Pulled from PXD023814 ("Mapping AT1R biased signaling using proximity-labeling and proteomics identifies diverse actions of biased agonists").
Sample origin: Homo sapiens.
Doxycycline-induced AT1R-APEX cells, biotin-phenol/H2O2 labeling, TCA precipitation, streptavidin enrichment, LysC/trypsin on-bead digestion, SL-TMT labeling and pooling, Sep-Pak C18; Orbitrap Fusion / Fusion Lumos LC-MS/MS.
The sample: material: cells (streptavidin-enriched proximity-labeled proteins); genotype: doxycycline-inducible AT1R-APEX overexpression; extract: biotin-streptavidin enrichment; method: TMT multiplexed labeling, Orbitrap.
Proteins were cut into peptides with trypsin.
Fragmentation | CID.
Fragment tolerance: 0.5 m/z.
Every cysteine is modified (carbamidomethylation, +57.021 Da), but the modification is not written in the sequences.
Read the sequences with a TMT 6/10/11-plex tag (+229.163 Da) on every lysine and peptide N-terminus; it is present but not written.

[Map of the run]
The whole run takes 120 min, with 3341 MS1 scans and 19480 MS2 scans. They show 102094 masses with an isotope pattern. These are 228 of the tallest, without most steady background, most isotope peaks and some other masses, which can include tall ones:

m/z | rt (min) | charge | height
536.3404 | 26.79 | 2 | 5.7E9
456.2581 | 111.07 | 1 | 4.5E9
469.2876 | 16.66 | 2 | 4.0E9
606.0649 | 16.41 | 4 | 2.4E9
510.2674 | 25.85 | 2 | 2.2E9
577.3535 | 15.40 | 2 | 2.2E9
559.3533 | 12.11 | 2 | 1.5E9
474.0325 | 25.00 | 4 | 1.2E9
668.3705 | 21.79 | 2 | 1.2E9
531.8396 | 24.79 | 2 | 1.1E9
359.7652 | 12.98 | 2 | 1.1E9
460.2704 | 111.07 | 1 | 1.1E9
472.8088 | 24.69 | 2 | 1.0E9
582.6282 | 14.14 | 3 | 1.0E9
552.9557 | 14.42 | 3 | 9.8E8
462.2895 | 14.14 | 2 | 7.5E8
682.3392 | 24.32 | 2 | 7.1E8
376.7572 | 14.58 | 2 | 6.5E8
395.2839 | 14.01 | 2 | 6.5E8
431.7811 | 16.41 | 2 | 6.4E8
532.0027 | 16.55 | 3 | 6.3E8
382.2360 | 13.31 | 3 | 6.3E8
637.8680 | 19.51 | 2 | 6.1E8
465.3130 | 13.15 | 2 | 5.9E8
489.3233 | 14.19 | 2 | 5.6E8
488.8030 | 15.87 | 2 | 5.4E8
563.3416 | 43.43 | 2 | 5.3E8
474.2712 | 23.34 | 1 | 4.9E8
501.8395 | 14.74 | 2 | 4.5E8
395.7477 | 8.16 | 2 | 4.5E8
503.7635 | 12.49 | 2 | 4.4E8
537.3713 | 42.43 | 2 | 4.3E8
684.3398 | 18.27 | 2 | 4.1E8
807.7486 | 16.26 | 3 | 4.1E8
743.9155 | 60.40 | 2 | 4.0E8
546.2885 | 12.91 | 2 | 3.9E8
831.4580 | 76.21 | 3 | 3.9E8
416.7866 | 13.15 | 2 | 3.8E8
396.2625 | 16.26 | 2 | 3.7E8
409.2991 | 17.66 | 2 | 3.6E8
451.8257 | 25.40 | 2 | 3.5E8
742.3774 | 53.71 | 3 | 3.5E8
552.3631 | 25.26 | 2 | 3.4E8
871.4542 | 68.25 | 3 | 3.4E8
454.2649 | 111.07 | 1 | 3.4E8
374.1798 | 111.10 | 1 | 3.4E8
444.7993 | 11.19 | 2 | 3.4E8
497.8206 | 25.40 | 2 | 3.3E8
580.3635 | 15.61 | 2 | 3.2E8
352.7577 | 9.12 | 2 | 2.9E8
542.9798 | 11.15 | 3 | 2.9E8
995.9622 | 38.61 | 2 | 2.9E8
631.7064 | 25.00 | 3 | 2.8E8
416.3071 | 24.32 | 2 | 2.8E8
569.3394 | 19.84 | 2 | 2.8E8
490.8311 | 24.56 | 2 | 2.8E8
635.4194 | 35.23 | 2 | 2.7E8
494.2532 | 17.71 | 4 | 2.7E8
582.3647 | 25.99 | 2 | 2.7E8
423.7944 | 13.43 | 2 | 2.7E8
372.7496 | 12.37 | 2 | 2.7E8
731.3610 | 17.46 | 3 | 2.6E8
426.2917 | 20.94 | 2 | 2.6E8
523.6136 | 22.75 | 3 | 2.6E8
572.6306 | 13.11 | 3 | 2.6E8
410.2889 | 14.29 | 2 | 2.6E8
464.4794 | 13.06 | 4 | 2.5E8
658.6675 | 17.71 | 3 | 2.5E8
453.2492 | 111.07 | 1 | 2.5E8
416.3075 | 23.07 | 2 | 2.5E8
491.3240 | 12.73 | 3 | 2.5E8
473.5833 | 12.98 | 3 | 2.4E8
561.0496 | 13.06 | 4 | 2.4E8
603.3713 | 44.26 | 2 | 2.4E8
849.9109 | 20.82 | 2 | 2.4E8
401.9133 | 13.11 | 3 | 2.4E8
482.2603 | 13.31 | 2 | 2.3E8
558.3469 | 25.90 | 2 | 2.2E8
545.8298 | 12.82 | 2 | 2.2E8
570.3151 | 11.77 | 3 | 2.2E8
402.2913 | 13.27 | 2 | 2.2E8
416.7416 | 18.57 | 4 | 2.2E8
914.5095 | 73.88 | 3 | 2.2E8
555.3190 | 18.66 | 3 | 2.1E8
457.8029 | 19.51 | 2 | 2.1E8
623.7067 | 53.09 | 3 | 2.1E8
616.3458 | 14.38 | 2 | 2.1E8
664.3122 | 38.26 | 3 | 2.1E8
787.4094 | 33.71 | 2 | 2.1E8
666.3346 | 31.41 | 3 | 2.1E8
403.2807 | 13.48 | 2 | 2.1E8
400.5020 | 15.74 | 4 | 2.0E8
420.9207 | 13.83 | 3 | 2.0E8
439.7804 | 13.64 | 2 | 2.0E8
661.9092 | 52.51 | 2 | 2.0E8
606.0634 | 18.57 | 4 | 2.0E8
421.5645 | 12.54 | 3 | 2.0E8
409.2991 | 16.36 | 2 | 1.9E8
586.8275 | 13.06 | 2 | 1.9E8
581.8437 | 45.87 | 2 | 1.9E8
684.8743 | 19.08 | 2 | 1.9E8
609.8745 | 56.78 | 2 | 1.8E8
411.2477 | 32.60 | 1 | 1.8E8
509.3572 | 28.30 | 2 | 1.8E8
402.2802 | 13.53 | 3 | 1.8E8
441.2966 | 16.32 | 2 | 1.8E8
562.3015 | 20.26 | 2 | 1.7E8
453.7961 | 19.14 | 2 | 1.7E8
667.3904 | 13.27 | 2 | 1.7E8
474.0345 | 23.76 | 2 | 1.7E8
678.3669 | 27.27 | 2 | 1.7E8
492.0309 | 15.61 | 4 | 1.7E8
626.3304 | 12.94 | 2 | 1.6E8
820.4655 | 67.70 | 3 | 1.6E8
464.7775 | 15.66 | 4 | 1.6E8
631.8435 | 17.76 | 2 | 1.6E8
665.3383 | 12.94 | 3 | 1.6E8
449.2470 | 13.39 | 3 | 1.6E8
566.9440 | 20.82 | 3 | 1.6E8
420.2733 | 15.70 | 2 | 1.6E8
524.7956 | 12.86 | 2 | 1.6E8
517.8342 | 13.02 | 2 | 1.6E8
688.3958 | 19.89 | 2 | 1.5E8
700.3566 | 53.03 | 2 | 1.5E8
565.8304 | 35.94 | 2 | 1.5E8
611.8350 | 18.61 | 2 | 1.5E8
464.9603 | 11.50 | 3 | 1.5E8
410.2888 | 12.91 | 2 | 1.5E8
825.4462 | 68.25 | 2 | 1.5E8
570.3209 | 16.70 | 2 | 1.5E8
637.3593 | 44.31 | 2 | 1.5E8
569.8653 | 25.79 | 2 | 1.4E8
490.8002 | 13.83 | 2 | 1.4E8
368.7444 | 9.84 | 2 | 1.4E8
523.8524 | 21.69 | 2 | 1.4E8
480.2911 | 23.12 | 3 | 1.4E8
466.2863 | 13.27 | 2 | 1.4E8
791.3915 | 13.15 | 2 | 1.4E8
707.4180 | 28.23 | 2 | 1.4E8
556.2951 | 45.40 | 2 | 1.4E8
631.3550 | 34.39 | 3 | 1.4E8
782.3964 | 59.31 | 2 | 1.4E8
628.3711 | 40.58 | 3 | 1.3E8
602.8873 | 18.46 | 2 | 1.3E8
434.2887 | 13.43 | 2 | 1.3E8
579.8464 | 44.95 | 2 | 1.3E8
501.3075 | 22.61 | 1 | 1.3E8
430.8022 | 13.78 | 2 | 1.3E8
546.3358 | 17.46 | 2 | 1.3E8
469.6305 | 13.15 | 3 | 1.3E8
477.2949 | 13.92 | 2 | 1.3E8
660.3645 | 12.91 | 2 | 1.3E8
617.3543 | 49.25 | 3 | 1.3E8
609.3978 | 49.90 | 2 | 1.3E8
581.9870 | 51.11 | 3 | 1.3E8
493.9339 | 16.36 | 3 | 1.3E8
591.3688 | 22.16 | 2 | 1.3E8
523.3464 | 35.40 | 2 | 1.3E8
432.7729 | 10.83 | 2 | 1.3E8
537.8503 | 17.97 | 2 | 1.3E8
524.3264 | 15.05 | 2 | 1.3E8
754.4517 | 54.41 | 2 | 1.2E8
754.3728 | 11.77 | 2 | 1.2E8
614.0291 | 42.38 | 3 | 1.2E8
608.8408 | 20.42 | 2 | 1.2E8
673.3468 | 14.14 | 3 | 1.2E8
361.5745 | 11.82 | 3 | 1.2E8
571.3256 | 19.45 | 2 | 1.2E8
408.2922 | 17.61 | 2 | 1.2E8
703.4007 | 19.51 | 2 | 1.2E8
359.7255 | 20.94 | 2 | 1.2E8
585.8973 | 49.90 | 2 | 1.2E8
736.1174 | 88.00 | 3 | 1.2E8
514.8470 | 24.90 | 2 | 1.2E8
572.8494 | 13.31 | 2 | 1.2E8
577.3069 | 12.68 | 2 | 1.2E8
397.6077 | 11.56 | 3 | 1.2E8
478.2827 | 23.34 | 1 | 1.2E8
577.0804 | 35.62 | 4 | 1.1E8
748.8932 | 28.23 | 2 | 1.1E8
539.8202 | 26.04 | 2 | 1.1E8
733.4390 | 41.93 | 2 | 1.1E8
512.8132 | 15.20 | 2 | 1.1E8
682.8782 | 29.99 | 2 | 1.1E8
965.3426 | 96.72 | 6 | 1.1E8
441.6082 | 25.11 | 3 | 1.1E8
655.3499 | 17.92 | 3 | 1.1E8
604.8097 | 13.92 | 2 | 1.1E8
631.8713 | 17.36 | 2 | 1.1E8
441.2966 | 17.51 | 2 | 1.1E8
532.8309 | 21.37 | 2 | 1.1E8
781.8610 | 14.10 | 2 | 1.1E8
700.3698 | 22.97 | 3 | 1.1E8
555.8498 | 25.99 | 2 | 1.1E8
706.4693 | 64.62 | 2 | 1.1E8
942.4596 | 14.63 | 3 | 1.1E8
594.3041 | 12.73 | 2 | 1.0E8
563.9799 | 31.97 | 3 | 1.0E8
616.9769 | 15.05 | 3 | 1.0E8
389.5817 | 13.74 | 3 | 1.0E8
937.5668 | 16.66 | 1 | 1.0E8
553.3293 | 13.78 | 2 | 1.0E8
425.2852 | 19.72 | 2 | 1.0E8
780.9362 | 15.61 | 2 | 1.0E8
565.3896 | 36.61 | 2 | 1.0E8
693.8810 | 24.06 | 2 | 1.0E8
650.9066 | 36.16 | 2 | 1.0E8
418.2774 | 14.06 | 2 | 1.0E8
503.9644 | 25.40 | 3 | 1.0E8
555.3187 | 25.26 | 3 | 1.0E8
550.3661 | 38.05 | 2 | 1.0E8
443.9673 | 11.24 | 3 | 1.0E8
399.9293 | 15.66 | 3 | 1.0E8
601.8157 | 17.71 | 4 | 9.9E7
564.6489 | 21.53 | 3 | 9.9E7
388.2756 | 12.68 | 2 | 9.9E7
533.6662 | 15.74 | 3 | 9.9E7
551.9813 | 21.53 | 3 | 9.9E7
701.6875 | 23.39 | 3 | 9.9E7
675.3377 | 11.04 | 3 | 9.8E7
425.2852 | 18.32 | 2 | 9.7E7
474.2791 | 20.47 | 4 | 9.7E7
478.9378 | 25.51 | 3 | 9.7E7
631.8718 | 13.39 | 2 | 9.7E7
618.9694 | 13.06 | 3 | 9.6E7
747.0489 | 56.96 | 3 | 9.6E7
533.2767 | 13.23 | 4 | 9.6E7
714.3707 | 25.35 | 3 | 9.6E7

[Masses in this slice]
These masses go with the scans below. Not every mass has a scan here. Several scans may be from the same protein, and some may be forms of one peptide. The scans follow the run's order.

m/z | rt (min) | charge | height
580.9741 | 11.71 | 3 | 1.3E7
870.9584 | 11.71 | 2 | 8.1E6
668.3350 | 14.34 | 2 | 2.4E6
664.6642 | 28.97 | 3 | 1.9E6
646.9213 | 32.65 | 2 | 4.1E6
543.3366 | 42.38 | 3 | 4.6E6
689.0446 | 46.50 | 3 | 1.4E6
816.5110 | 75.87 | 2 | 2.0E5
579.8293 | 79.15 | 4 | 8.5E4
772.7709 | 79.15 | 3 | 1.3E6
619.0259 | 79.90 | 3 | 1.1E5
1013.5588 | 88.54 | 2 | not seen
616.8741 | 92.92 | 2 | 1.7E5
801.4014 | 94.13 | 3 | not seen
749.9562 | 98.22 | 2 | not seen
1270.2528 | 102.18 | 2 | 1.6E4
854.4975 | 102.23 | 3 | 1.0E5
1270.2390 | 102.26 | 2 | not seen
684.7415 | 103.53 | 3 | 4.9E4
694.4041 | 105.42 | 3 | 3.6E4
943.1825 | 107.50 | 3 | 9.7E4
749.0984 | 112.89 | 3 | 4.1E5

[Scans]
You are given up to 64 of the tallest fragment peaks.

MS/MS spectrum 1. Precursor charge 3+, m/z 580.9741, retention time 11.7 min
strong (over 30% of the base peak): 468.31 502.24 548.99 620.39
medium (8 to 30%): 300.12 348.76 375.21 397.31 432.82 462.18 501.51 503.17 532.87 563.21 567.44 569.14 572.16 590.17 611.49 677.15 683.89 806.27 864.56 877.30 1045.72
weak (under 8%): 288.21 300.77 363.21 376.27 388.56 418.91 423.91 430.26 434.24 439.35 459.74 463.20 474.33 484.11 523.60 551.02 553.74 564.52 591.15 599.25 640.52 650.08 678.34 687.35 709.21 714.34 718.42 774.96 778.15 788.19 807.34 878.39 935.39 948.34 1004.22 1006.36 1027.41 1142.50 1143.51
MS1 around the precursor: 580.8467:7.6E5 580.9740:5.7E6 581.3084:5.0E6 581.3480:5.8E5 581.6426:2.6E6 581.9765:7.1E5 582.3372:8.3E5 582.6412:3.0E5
Assigned peaks: y2 at 288.21; y3 at 375.21; y4 at 462.18; y5 at 590.17; y6 at 677.15; y7 at 806.27; y8 at 877.30; y8^2 at 439.35; y9 at 948.34; y11 at 1142.50; y12^2 at 620.39; b3 at 502.24; b4 at 599.25; b4^2 at 300.12; b5^2 at 348.76; b6^2 at 397.31; b7 at 864.56; b7^2 at 432.82; b8 at 935.39; b8^2 at 468.31; b9^2 at 532.87; b11^2 at 640.52; b12^2 at 683.89; b3-H2O at 484.11; b10-H2O^2 at 567.44; b14-H2O^2 at 774.96; y11-NH3^2 or y11-H2O^2 at 563.21; y5-H2O or y11^2 at 572.16; y3 iso1 at 376.27; y4 iso1 at 463.20; b3 iso1 at 503.17; y5 iso1 at 591.15; y7 iso1 at 807.34; y8 iso1 at 878.39; y11 iso1 at 1143.51
Shortlist:
* GSQPPPAAESQSSLR - secure, 99%

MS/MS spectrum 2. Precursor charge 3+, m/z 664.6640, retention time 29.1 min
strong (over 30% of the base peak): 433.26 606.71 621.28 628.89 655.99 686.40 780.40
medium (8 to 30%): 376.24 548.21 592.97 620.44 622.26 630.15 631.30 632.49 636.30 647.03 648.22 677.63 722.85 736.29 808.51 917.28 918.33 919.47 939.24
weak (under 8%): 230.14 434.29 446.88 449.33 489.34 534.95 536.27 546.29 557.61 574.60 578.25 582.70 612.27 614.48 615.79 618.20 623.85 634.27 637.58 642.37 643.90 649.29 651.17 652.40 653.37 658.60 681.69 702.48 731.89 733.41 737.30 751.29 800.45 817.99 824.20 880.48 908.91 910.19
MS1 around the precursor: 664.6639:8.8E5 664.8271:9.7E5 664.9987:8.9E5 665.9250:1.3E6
Assigned peaks: y1 at 376.24; y2 at 433.26; y3 at 548.21; y5 at 808.51; y8^2 at 628.89; y9^2 at 686.40; b3 at 621.28; b4 at 736.29; b7^2 at 592.97; b9^2 at 722.85; b10^2 at 780.40; y2 iso1 at 434.29; b3 iso1 at 622.26; b4 iso1 at 737.30
Shortlist:
* YLDDRYEMEDGK - secure, 99%

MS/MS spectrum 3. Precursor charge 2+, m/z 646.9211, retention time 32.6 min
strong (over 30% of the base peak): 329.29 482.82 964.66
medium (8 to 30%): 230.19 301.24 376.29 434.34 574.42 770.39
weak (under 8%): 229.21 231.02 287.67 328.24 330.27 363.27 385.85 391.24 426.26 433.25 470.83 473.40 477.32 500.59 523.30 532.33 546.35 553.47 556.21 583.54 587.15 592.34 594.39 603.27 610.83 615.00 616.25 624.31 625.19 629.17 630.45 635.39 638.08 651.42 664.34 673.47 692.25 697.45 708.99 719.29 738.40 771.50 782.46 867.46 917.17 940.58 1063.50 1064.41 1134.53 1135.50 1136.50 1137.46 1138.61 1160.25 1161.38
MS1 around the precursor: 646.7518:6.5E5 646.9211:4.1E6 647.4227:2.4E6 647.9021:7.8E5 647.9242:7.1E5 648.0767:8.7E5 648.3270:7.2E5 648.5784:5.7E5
Assigned peaks: y1 at 376.29; y3 at 574.42; y4 at 673.47; y5 at 770.39; y6 at 867.46; y6^2 at 434.34; y7 at 964.66; y7^2 at 482.82; b1 at 329.29; b3 at 523.30; y4-H2O^2 at 328.24; a1 at 301.24; precursor-H2O^2 at 638.08; y5 iso1 at 771.50
Shortlist:
* VPPPVPTK - secure, 99%

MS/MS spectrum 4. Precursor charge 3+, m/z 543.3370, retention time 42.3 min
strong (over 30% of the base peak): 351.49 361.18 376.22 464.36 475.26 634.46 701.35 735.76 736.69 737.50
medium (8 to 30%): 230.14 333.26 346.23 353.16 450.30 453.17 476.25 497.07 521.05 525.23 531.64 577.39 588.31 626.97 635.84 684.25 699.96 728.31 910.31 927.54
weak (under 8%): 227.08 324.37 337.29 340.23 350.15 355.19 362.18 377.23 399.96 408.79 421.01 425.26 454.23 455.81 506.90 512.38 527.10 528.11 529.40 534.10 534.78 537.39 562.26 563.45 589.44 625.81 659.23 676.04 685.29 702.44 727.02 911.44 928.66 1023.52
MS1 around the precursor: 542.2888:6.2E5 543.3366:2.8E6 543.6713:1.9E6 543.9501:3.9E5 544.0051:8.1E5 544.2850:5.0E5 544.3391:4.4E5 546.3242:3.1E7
Assigned peaks: y1 at 376.22; y2 at 475.26; y3 at 588.31; y6 at 927.54; y9^2 at 634.46; b1 at 361.18; b4 at 701.35; b7^2 at 521.05; b8^2 at 577.39; b9^2 at 626.97; b4-NH3 at 684.25; b7-NH3 at 1023.52; a1 at 333.26; b4^2 or y4^2 at 351.49; y6^2 or b6^2 at 464.36; b1 iso1 at 362.18; y1 iso1 at 377.23; y2 iso1 at 476.25; y3 iso1 at 589.44; b4-NH3 iso1 at 685.29; b4 iso1 at 702.44; y6 iso1 at 928.66
Shortlist:
* MPSRPELLVK - secure, 99%

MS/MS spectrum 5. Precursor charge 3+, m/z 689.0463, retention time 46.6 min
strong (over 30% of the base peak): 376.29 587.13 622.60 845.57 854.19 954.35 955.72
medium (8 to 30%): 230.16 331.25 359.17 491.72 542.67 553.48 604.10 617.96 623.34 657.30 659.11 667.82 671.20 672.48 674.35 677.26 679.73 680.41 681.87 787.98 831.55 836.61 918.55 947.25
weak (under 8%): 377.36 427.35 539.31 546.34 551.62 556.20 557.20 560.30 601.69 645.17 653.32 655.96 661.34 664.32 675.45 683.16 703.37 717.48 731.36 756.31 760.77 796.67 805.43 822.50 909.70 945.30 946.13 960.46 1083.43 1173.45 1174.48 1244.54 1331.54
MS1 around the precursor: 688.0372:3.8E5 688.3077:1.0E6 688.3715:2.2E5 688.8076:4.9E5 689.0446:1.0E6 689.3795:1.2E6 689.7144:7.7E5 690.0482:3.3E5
Assigned peaks: y1 at 376.29; y4 at 703.37; y5 at 831.55; y6 at 960.46; y7^2 at 556.20; y12^2 at 805.43; y13^2 at 854.19; b1 at 359.17; b3 at 557.20; b5 at 756.31; b7 at 954.35; b8^2 at 553.48; b9^2 at 617.96; b11^2 at 731.36; b12^2 at 787.98; b13^2 at 845.57; b3-H2O at 539.31; b13-H2O^2 at 836.61; a1 at 331.25; a4 at 657.30; b10^2 or y10-H2O^2 at 681.87; precursor-H2O^3 at 683.16; y1 iso1 at 377.36
Shortlist:
* EPTQAVVEEQVLDK with a sodium ion in place of a proton (+21.982 Da); the site is not settled - probable, 90%

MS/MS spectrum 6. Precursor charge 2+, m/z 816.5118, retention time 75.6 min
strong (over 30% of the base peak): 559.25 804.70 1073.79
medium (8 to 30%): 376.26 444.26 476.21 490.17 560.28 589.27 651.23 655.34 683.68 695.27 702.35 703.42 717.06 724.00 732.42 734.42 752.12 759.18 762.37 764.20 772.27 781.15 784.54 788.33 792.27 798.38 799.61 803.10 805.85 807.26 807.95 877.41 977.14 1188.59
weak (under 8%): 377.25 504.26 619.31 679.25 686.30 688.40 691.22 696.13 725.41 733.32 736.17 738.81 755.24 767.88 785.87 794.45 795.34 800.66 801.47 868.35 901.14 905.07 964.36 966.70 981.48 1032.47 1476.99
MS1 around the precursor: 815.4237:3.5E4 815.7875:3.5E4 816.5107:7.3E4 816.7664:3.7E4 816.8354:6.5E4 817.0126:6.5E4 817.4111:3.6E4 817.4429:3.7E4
Assigned peaks: y1 at 376.26; y2 at 504.26; y3 at 651.23; y4 at 764.20; y5 at 877.41; y7 at 1073.79; y8 at 1188.59; b2 at 444.26; b3 at 559.25; b5 at 755.24; b6 at 868.35; b7 at 981.48; y1 iso1 at 377.25; b3 iso1 at 560.28
Shortlist:
* TIDPVILFQK - secure, 99%

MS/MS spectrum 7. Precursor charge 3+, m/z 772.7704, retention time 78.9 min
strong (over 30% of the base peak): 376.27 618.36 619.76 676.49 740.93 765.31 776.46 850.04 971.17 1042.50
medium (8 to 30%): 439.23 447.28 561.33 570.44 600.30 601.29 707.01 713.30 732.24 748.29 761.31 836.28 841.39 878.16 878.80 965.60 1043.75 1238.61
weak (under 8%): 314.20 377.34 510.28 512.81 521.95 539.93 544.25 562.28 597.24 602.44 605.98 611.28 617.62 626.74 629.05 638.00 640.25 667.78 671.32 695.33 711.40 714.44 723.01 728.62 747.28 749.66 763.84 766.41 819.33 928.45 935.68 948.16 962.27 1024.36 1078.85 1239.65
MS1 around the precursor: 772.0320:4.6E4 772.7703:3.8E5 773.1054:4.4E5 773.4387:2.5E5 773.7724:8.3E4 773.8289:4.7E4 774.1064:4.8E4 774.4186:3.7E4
Assigned peaks: y1 at 376.27; y2 at 447.28; y3 at 561.33; y4 at 618.36; y5 at 765.31; y6 at 836.28; y7 at 965.60; y8^2 at 539.93; y10^2 at 638.00; b3 at 600.30; b4 at 713.30; b5 at 841.39; b6 at 928.45; b7 at 1042.50; b8^2 at 570.44; b9 at 1238.61; b9^2 at 619.76; b10^2 at 676.49; b11^2 at 740.93; b12^2 at 776.46; b13^2 at 850.04; b14^2 at 878.80; b15^2 at 935.68; b16^2 at 971.17; y3-NH3 at 544.25; y4-NH3 at 601.29; y5-NH3 at 748.29; y1 iso1 at 377.34; y3 iso1 at 562.28; y4-NH3 iso1 at 602.44; b4 iso1 at 714.44; y5 iso1 at 766.41; b9 iso1 at 1239.65
Shortlist:
* EQLLQSNPVLEAFGNAK - secure, 99%

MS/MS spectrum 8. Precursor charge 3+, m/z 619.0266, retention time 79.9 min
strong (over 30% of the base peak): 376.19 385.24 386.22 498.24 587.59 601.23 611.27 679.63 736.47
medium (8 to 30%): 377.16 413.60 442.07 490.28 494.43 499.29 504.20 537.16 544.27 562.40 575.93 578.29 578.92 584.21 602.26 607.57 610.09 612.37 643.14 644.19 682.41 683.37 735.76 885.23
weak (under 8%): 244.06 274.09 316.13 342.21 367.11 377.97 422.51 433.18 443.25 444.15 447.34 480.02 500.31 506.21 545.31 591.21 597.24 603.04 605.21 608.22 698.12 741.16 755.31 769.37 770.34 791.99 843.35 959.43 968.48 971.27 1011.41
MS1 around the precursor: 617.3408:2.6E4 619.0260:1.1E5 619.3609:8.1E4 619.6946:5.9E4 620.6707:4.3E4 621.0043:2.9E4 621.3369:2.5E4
Assigned peaks: y3 at 385.24; y4 at 498.24; y5 at 611.27; y6 at 682.41; y7 at 769.37; b3 at 544.27; b6 at 843.35; b9^2 at 587.59; b11^2 at 679.63; b12^2 at 735.76; y7-H2O^2 at 376.19; b9-H2O^2 at 578.29; y4 iso1 at 499.29; y5 iso1 at 612.37
Shortlist:
* WAGVSLDQSALLPLR - secure, 99%

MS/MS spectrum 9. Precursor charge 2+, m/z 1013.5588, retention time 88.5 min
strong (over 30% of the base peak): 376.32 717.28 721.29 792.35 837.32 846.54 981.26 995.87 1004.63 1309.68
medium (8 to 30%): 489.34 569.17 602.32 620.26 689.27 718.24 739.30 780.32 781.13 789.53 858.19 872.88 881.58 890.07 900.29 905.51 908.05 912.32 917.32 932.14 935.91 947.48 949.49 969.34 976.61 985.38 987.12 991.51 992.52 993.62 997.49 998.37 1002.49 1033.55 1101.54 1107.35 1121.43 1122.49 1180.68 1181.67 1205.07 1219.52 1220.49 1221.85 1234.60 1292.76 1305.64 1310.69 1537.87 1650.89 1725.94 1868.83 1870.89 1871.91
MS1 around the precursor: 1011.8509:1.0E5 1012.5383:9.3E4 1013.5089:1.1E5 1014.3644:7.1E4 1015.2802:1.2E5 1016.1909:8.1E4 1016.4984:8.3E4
Assigned peaks: y1 at 376.32; y2 at 489.34; y3 at 620.26; y4 at 721.29; y5 at 792.35; y6 at 905.51; y7 at 1033.55; y8 at 1180.68; y9 at 1309.68; y13 at 1725.94; b4 at 602.32; b5 at 717.28; b6 at 846.54; b7 at 993.62; b8 at 1121.43; b9 at 1234.60; b10 at 1305.64; b12 at 1537.87; b13 at 1650.89; a5 at 689.27; precursor-H2O^2 at 1004.63; b5 iso1 at 718.24; b8 iso1 at 1122.49; y8 iso1 at 1181.67; y9 iso1 at 1310.69
Shortlist:
* AGPFDEFQIATMLK - secure, 99%

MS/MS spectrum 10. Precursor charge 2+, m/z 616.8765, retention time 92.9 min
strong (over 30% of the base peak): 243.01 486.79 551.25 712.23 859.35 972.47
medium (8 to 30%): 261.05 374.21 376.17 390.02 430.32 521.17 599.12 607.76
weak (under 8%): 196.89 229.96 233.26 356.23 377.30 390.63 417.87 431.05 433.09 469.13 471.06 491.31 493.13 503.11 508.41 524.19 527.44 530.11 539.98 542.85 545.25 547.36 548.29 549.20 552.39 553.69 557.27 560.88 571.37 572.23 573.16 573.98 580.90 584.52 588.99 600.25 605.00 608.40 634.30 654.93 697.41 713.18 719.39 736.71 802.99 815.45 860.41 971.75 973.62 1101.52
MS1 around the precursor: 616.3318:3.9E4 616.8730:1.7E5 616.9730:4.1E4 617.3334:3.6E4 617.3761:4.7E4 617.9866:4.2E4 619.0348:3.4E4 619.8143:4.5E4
Assigned peaks: y2 at 261.05; y3 at 374.21; y4 at 521.17; b2 at 471.06; b3 at 599.12; b4 at 712.23; b5 at 859.35; b6 at 972.47; b7 at 1101.52; y2-H2O at 243.01; y4-H2O at 503.11; a3 at 571.37; precursor-H2O^2 at 607.76; b3 iso1 at 600.25; b4 iso1 at 713.18; b5 iso1 at 860.41; b6 iso1 at 973.62
Shortlist:
* LQQIFIEL - probable, 90%
* LQQLFIEL - outside chance, 10%
These differ only by I and L, which have the same mass.

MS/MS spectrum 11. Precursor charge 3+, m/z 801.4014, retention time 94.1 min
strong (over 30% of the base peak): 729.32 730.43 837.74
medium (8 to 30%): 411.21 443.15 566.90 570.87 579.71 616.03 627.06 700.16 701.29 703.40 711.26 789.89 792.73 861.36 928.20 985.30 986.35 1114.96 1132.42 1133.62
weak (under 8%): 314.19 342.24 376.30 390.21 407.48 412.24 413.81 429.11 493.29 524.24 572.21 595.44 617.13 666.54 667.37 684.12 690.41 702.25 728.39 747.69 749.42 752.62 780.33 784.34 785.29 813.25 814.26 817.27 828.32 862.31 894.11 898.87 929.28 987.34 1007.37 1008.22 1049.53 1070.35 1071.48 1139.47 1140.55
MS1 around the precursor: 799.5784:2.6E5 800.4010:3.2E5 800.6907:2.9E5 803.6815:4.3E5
Assigned peaks: y3 at 443.15; y5 at 700.16; y6 at 813.25; y7 at 928.20; y8 at 985.30; y9 at 1132.42; y9^2 at 566.90; y14^2 at 837.74; b1 at 390.21; b3 at 616.03; b4 at 729.32; b7 at 1070.35; b17^2 at 1114.96; b4-H2O at 711.26; b8-H2O at 1139.47; b3 iso1 at 617.13; y5 iso1 at 701.29; b4 iso1 at 730.43; b7 iso1 at 1071.48
Shortlist:
* CPELPPFSLFGDLEQHMR - secure, 99%

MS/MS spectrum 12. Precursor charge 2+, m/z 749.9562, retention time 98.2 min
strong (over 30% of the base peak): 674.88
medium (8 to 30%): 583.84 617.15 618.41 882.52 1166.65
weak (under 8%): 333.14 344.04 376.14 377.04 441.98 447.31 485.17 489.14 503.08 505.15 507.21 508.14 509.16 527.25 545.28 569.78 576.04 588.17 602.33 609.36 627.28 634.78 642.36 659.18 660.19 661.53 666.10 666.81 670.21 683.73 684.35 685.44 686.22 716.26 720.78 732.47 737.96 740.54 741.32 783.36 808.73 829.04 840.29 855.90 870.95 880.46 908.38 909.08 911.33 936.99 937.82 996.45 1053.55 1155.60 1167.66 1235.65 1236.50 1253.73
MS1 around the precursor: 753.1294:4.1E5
Assigned peaks: y3 at 333.14; y6 at 617.15; y7 at 716.26; b4 at 670.21; b5 at 783.36; b6 at 882.52; b7 at 996.45; b8 at 1053.55; b9 at 1166.65; b10 at 1253.73; b10-H2O at 1235.65; b9 iso1 at 1167.66
Shortlist:
* VLDLIVNGISIN - secure, 99%

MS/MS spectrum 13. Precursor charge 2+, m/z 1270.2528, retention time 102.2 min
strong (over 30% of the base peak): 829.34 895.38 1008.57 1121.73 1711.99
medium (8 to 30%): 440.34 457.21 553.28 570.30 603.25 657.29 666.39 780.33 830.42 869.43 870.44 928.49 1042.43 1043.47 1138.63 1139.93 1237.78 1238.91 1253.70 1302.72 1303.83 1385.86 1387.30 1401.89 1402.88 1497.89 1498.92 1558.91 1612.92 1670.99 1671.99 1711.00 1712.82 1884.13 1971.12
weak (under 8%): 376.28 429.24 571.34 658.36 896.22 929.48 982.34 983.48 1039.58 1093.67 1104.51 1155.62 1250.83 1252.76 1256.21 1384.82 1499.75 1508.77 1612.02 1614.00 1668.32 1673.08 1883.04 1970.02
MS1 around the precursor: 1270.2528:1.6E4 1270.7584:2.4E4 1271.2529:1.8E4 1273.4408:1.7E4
Assigned peaks: y1 at 376.28; y3 at 603.25; y5 at 829.34; y6 at 928.49; y8 at 1155.62; y9 at 1302.72; y10 at 1401.89; y13 at 1670.99; y15 at 1883.04; y16 at 1970.02; b2 at 457.21; b3 at 570.30; b4 at 657.29; b6 at 869.43; b8 at 1039.58; b9 at 1138.63; b10 at 1237.78; b12 at 1497.89; b13 at 1612.02; b14 at 1711.00; b2-NH3 at 440.34; b3-NH3 at 553.28; a2 at 429.24; y7 or y17^2 at 1042.43; b3 iso1 at 571.34; b4 iso1 at 658.36; y5 iso1 at 830.42; b6 iso1 at 870.44; y6 iso1 at 929.48; b10 iso1 at 1238.91; b12 iso1 at 1498.92
Shortlist:
* NLISPDLGVVFLNVPENLK - secure, 99%

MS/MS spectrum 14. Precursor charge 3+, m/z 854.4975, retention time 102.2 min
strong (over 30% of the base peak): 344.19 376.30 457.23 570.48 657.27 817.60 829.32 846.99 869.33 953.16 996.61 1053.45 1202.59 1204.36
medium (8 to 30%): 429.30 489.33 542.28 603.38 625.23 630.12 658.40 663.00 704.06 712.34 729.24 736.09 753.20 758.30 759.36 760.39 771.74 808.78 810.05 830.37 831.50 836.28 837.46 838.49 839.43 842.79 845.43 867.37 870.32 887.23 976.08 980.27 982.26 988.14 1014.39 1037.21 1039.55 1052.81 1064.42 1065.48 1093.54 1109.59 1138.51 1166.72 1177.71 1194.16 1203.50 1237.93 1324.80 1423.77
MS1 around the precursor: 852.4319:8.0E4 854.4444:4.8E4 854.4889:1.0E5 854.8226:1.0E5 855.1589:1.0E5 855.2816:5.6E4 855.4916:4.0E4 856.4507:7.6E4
Relative to scan 13, this peptide measures about 21.98 Da heavier. Recurring here: that scan's b2, b4, b6, b8, b9, y1 and y3. Shifted by that mass: scan 13's y8 to 1177.71, y9 to 1324.80, y10 to 1423.77.
Assigned peaks: y1 at 376.30; y2 at 489.33; y3 at 603.38; y7 at 1064.42; y8 at 1177.71; y9 at 1324.80; y9^2 at 663.00; y10 at 1423.77; y10^2 at 712.34; y13^2 at 846.99; y15^2 at 953.16; y16^2 at 996.61; y17^2 at 1053.45; y18^2 at 1109.59; b1 at 344.19; b2 at 457.23; b4 at 657.27; b6 at 869.33; b8 at 1039.55; b9 at 1138.51; b16^2 at 980.27; b17^2 at 1037.21; b18^2 at 1093.54; a2 at 429.30; a3 at 542.28; b4 iso1 at 658.40; b6 iso1 at 870.32; y7 iso1 at 1065.48
Shortlist:
* NLISPDLGVVFLNVPENLK, carrying a sodium ion in place of a proton (+21.982 Da) at an undetermined site - probable, 90%

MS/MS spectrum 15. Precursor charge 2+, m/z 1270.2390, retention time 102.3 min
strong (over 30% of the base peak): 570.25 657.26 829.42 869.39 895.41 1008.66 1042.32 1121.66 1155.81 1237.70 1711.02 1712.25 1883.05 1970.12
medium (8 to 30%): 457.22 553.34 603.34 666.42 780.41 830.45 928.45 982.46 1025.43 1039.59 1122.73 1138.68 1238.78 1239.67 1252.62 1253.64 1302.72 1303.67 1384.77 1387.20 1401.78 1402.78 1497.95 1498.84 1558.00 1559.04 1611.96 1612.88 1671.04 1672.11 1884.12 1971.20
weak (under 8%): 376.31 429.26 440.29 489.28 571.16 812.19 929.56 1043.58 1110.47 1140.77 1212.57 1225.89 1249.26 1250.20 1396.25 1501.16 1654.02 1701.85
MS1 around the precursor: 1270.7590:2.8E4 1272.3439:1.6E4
The same precursor as scan 13 and at about the same time. Recurring here: that scan's y5, y6, y8, y9, y10, y13, y15 and y16.
Assigned peaks: y1 at 376.31; y2 at 489.28; y3 at 603.34; y5 at 829.42; y6 at 928.45; y8 at 1155.81; y9 at 1302.72; y10 at 1401.78; y12 at 1558.00; y13 at 1671.04; y15 at 1883.05; y16 at 1970.12; b2 at 457.22; b3 at 570.25; b4 at 657.26; b6 at 869.39; b7 at 982.46; b8 at 1039.59; b9 at 1138.68; b10 at 1237.70; b11 at 1384.77; b12 at 1497.95; b13 at 1611.96; b14 at 1711.02; y7-NH3 at 1025.43; y13-NH3 at 1654.02; b2-NH3 at 440.29; b3-NH3 at 553.34; b9-NH3 at 1121.66; a2 at 429.26; y17^2 or y7 at 1042.32; b3 iso1 at 571.16; y5 iso1 at 830.45; y6 iso1 at 929.56; b9-NH3 iso1 at 1122.73; b10 iso1 at 1238.78; y9 iso1 at 1303.67; y10 iso1 at 1402.78; b12 iso1 at 1498.84; y12 iso1 at 1559.04; b13 iso1 at 1612.88; y13 iso1 at 1672.11; y15 iso1 at 1884.12; y16 iso1 at 1971.20
Shortlist:
* NLISPDLGVVFLNVPENLK - probable, 90%

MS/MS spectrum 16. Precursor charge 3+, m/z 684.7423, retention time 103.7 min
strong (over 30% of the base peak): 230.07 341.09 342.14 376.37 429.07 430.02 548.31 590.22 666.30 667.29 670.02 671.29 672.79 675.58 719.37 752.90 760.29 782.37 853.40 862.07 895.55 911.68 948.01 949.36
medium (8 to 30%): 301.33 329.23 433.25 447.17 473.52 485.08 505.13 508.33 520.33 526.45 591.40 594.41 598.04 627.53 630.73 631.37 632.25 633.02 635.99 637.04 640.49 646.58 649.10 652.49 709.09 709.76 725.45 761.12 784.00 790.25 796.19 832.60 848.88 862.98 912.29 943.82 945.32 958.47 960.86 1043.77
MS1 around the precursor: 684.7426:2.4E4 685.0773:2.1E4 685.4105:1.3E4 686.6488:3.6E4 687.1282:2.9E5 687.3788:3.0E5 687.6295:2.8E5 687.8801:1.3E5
Assigned peaks: y1 at 376.37; y2 at 447.17; y3 at 548.31; y5 at 782.37; y6 at 895.55; y10^2 at 667.29; b1 at 329.23; b3 at 590.22; b4 at 719.37; b9^2 at 635.99; b11^2 at 752.90; b10-H2O^2 at 675.58; b3 iso1 at 591.40
Shortlist:
* VFNELLVLLPDTAK with a sodium ion in place of a proton (+21.982 Da); the site is not settled - probable, 90%

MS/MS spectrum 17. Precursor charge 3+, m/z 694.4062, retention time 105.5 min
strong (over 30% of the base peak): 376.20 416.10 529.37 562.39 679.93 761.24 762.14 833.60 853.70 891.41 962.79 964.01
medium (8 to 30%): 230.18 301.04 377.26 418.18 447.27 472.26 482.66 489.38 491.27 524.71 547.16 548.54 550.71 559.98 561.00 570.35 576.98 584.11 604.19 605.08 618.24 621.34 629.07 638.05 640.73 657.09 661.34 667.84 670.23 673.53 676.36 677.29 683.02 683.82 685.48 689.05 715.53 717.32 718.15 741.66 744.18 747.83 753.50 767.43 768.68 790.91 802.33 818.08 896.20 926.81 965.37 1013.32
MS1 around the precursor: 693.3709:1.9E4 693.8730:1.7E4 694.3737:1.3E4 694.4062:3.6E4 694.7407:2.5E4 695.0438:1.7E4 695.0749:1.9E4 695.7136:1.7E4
Assigned peaks: y1 at 376.20; y2 at 447.27; y13^2 at 833.60; y14^2 at 891.41; b1 at 301.04; b2 at 416.10; b3 at 529.37; b5 at 802.33; b12^2 at 761.24; b13^2 at 818.08; b14^2 at 853.70; y1 iso1 at 377.26
Shortlist:
* ADIWSLGITAIELAK plus a sodium ion in place of a proton (+21.982 Da), site not determined - probable, 90%

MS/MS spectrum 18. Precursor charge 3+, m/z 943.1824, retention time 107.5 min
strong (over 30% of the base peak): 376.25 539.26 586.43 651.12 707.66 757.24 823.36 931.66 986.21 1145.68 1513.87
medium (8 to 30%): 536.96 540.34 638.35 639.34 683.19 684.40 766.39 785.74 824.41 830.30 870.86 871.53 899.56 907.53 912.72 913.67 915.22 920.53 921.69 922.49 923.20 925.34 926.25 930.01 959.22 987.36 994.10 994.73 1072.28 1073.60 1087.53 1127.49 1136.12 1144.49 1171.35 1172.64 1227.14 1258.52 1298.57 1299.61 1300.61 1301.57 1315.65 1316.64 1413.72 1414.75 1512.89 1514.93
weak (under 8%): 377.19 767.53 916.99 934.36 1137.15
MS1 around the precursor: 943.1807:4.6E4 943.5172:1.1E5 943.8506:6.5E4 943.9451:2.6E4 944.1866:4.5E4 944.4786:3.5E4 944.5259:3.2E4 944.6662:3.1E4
Assigned peaks: y1 at 376.25; y2 at 539.26; y3 at 638.35; y4 at 766.39; y5 at 823.36; y6 at 986.21; y7 at 1087.53; y8 at 1144.49; y9 at 1258.52; y10 at 1315.65; b5 at 683.19; b6 at 830.30; b9^2 at 586.43; b11 at 1413.72; b12 at 1512.89; b12^2 at 757.24; b13^2 at 785.74; b15^2 at 870.86; b16^2 at 921.69; y8-NH3 at 1127.49; y10-NH3 at 1298.57; b17-H2O^2 at 994.10; b20-H2O^2 at 1136.12; b11^2 or y11^2 at 707.66; y1 iso1 at 377.19; y2 iso1 at 540.34; y3 iso1 at 639.34; y4 iso1 at 767.53; y5 iso1 at 824.41; y6 iso1 at 987.36; y10-NH3 iso1 at 1299.61; y10 iso1 at 1316.64
Shortlist:
* DPAGIFELVELVGNGTYGQVYK - secure, 99%

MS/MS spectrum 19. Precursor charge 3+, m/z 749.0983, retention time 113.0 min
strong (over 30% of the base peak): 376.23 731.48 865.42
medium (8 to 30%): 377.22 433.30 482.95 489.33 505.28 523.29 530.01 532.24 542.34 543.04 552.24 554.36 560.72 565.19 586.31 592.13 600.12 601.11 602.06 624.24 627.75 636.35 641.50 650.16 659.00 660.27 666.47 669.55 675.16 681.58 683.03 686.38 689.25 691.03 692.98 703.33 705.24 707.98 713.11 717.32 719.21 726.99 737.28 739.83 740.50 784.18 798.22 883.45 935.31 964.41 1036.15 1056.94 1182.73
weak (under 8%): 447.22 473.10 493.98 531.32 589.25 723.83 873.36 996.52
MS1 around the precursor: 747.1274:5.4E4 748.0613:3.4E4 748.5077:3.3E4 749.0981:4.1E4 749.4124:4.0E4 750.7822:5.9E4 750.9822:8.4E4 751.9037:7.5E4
Assigned peaks: y5 at 683.03; y6 at 784.18; y7 at 883.45; y8 at 996.52; y9^3 at 376.23; y11^2 at 641.50; y12^2 at 691.03; y13^2 at 740.50; y13^3 at 493.98; b5 at 865.42; b6 at 964.41; b8^2 at 560.72; b11^2 at 731.48; b16^2 at 1036.15; y4 or y9-H2O^2 at 554.36
Shortlist:
* FYLLVVVGEIVTEEHLR - secure, 99%

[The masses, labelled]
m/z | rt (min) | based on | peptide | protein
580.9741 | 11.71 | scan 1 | GSQPPPAAESQSSLR | EPB41L2
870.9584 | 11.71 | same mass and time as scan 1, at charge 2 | GSQPPPAAESQSSLR | EPB41L2
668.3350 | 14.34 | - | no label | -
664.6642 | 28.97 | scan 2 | YLDDRYEMEDGK | ADCY9
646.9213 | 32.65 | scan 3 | VPPPVPTK | TP53BP2
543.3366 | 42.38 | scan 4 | MPSRPELLVK | TP53BP2
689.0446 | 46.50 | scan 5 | EPTQAVVEEQVLDK, carrying a sodium ion in place of a proton (+21.982 Da) at an undetermined site | EPB41L2
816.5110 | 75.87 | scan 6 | TIDPVILFQK | MAP1B
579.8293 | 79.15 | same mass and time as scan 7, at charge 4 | EQLLQSNPVLEAFGNAK | MYO1B (or a close relative)
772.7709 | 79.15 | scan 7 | EQLLQSNPVLEAFGNAK | MYO1B (or a close relative)
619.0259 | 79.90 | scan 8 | WAGVSLDQSALLPLR | ADCY9
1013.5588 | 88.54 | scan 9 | AGPFDEFQIATMLK | STK26
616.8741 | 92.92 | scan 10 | LQQIFIEL | MYO1B (or a close relative)
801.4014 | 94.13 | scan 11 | CPELPPFSLFGDLEQHMR | ZNF598
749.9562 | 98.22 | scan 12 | VLDLIVNGISIN | ATP2B4
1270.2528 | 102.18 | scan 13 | NLISPDLGVVFLNVPENLK | MAP1B
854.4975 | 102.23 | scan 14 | NLISPDLGVVFLNVPENLK with a sodium ion in place of a proton (+21.982 Da) (unlocalised) | MAP1B
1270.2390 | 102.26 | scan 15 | NLISPDLGVVFLNVPENLK | MAP1B
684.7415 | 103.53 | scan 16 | VFNELLVLLPDTAK with a sodium ion in place of a proton (+21.982 Da) (unlocalised) | ZNF598
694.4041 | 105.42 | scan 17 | ADIWSLGITAIELAK + a sodium ion in place of a proton (+21.982 Da) (site open) | STK26 (or a close relative)
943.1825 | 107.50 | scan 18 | DPAGIFELVELVGNGTYGQVYK | TNIK
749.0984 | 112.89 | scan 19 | FYLLVVVGEIVTEEHLR | MAP1B

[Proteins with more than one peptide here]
- Scans 1 and 5: 2 peptides of Band 4.1-like protein 2 (EPB41L2, O43491). These scans cover residues 46-60 and 101-114 of its 1005 residues.
- Scans 2 and 8: 2 peptides of Adenylate cyclase type 9 (ADCY9, O60503). These scans cover residues 538-549 and 702-716 of its 1353 residues.
- Scans 3 and 4: 2 peptides of Apoptosis-stimulating of p53 protein 2 (TP53BP2, Q13625). These scans cover residues 359-368 and 498-505 of its 1128 residues.
- Scans 6, 13, 14, 15 and 19: 3 peptides of Microtubule-associated protein 1B (MAP1B, P46821). These scans cover residues 37-53, 348-366 and 405-414 of its 2468 residues.
- Scans 7 and 10: 2 peptides of Unconventional myosin-Ib (MYO1B, O43795). These scans cover residues 140-156 and 411-418 of its 1136 residues. Each could also come from a close relative.
- Scans 9 and 17: 2 peptides of Serine/threonine-protein kinase 26 (STK26, Q9P289). These scans cover residues 113-126 and 200-214 of its 416 residues. 1 of the peptides could also come from a close relative.
- Scans 11 and 16: 2 peptides of E3 ubiquitin-protein ligase ZNF598 (ZNF598, Q86UK7). These scans cover residues 122-139 and 810-823 of its 904 residues.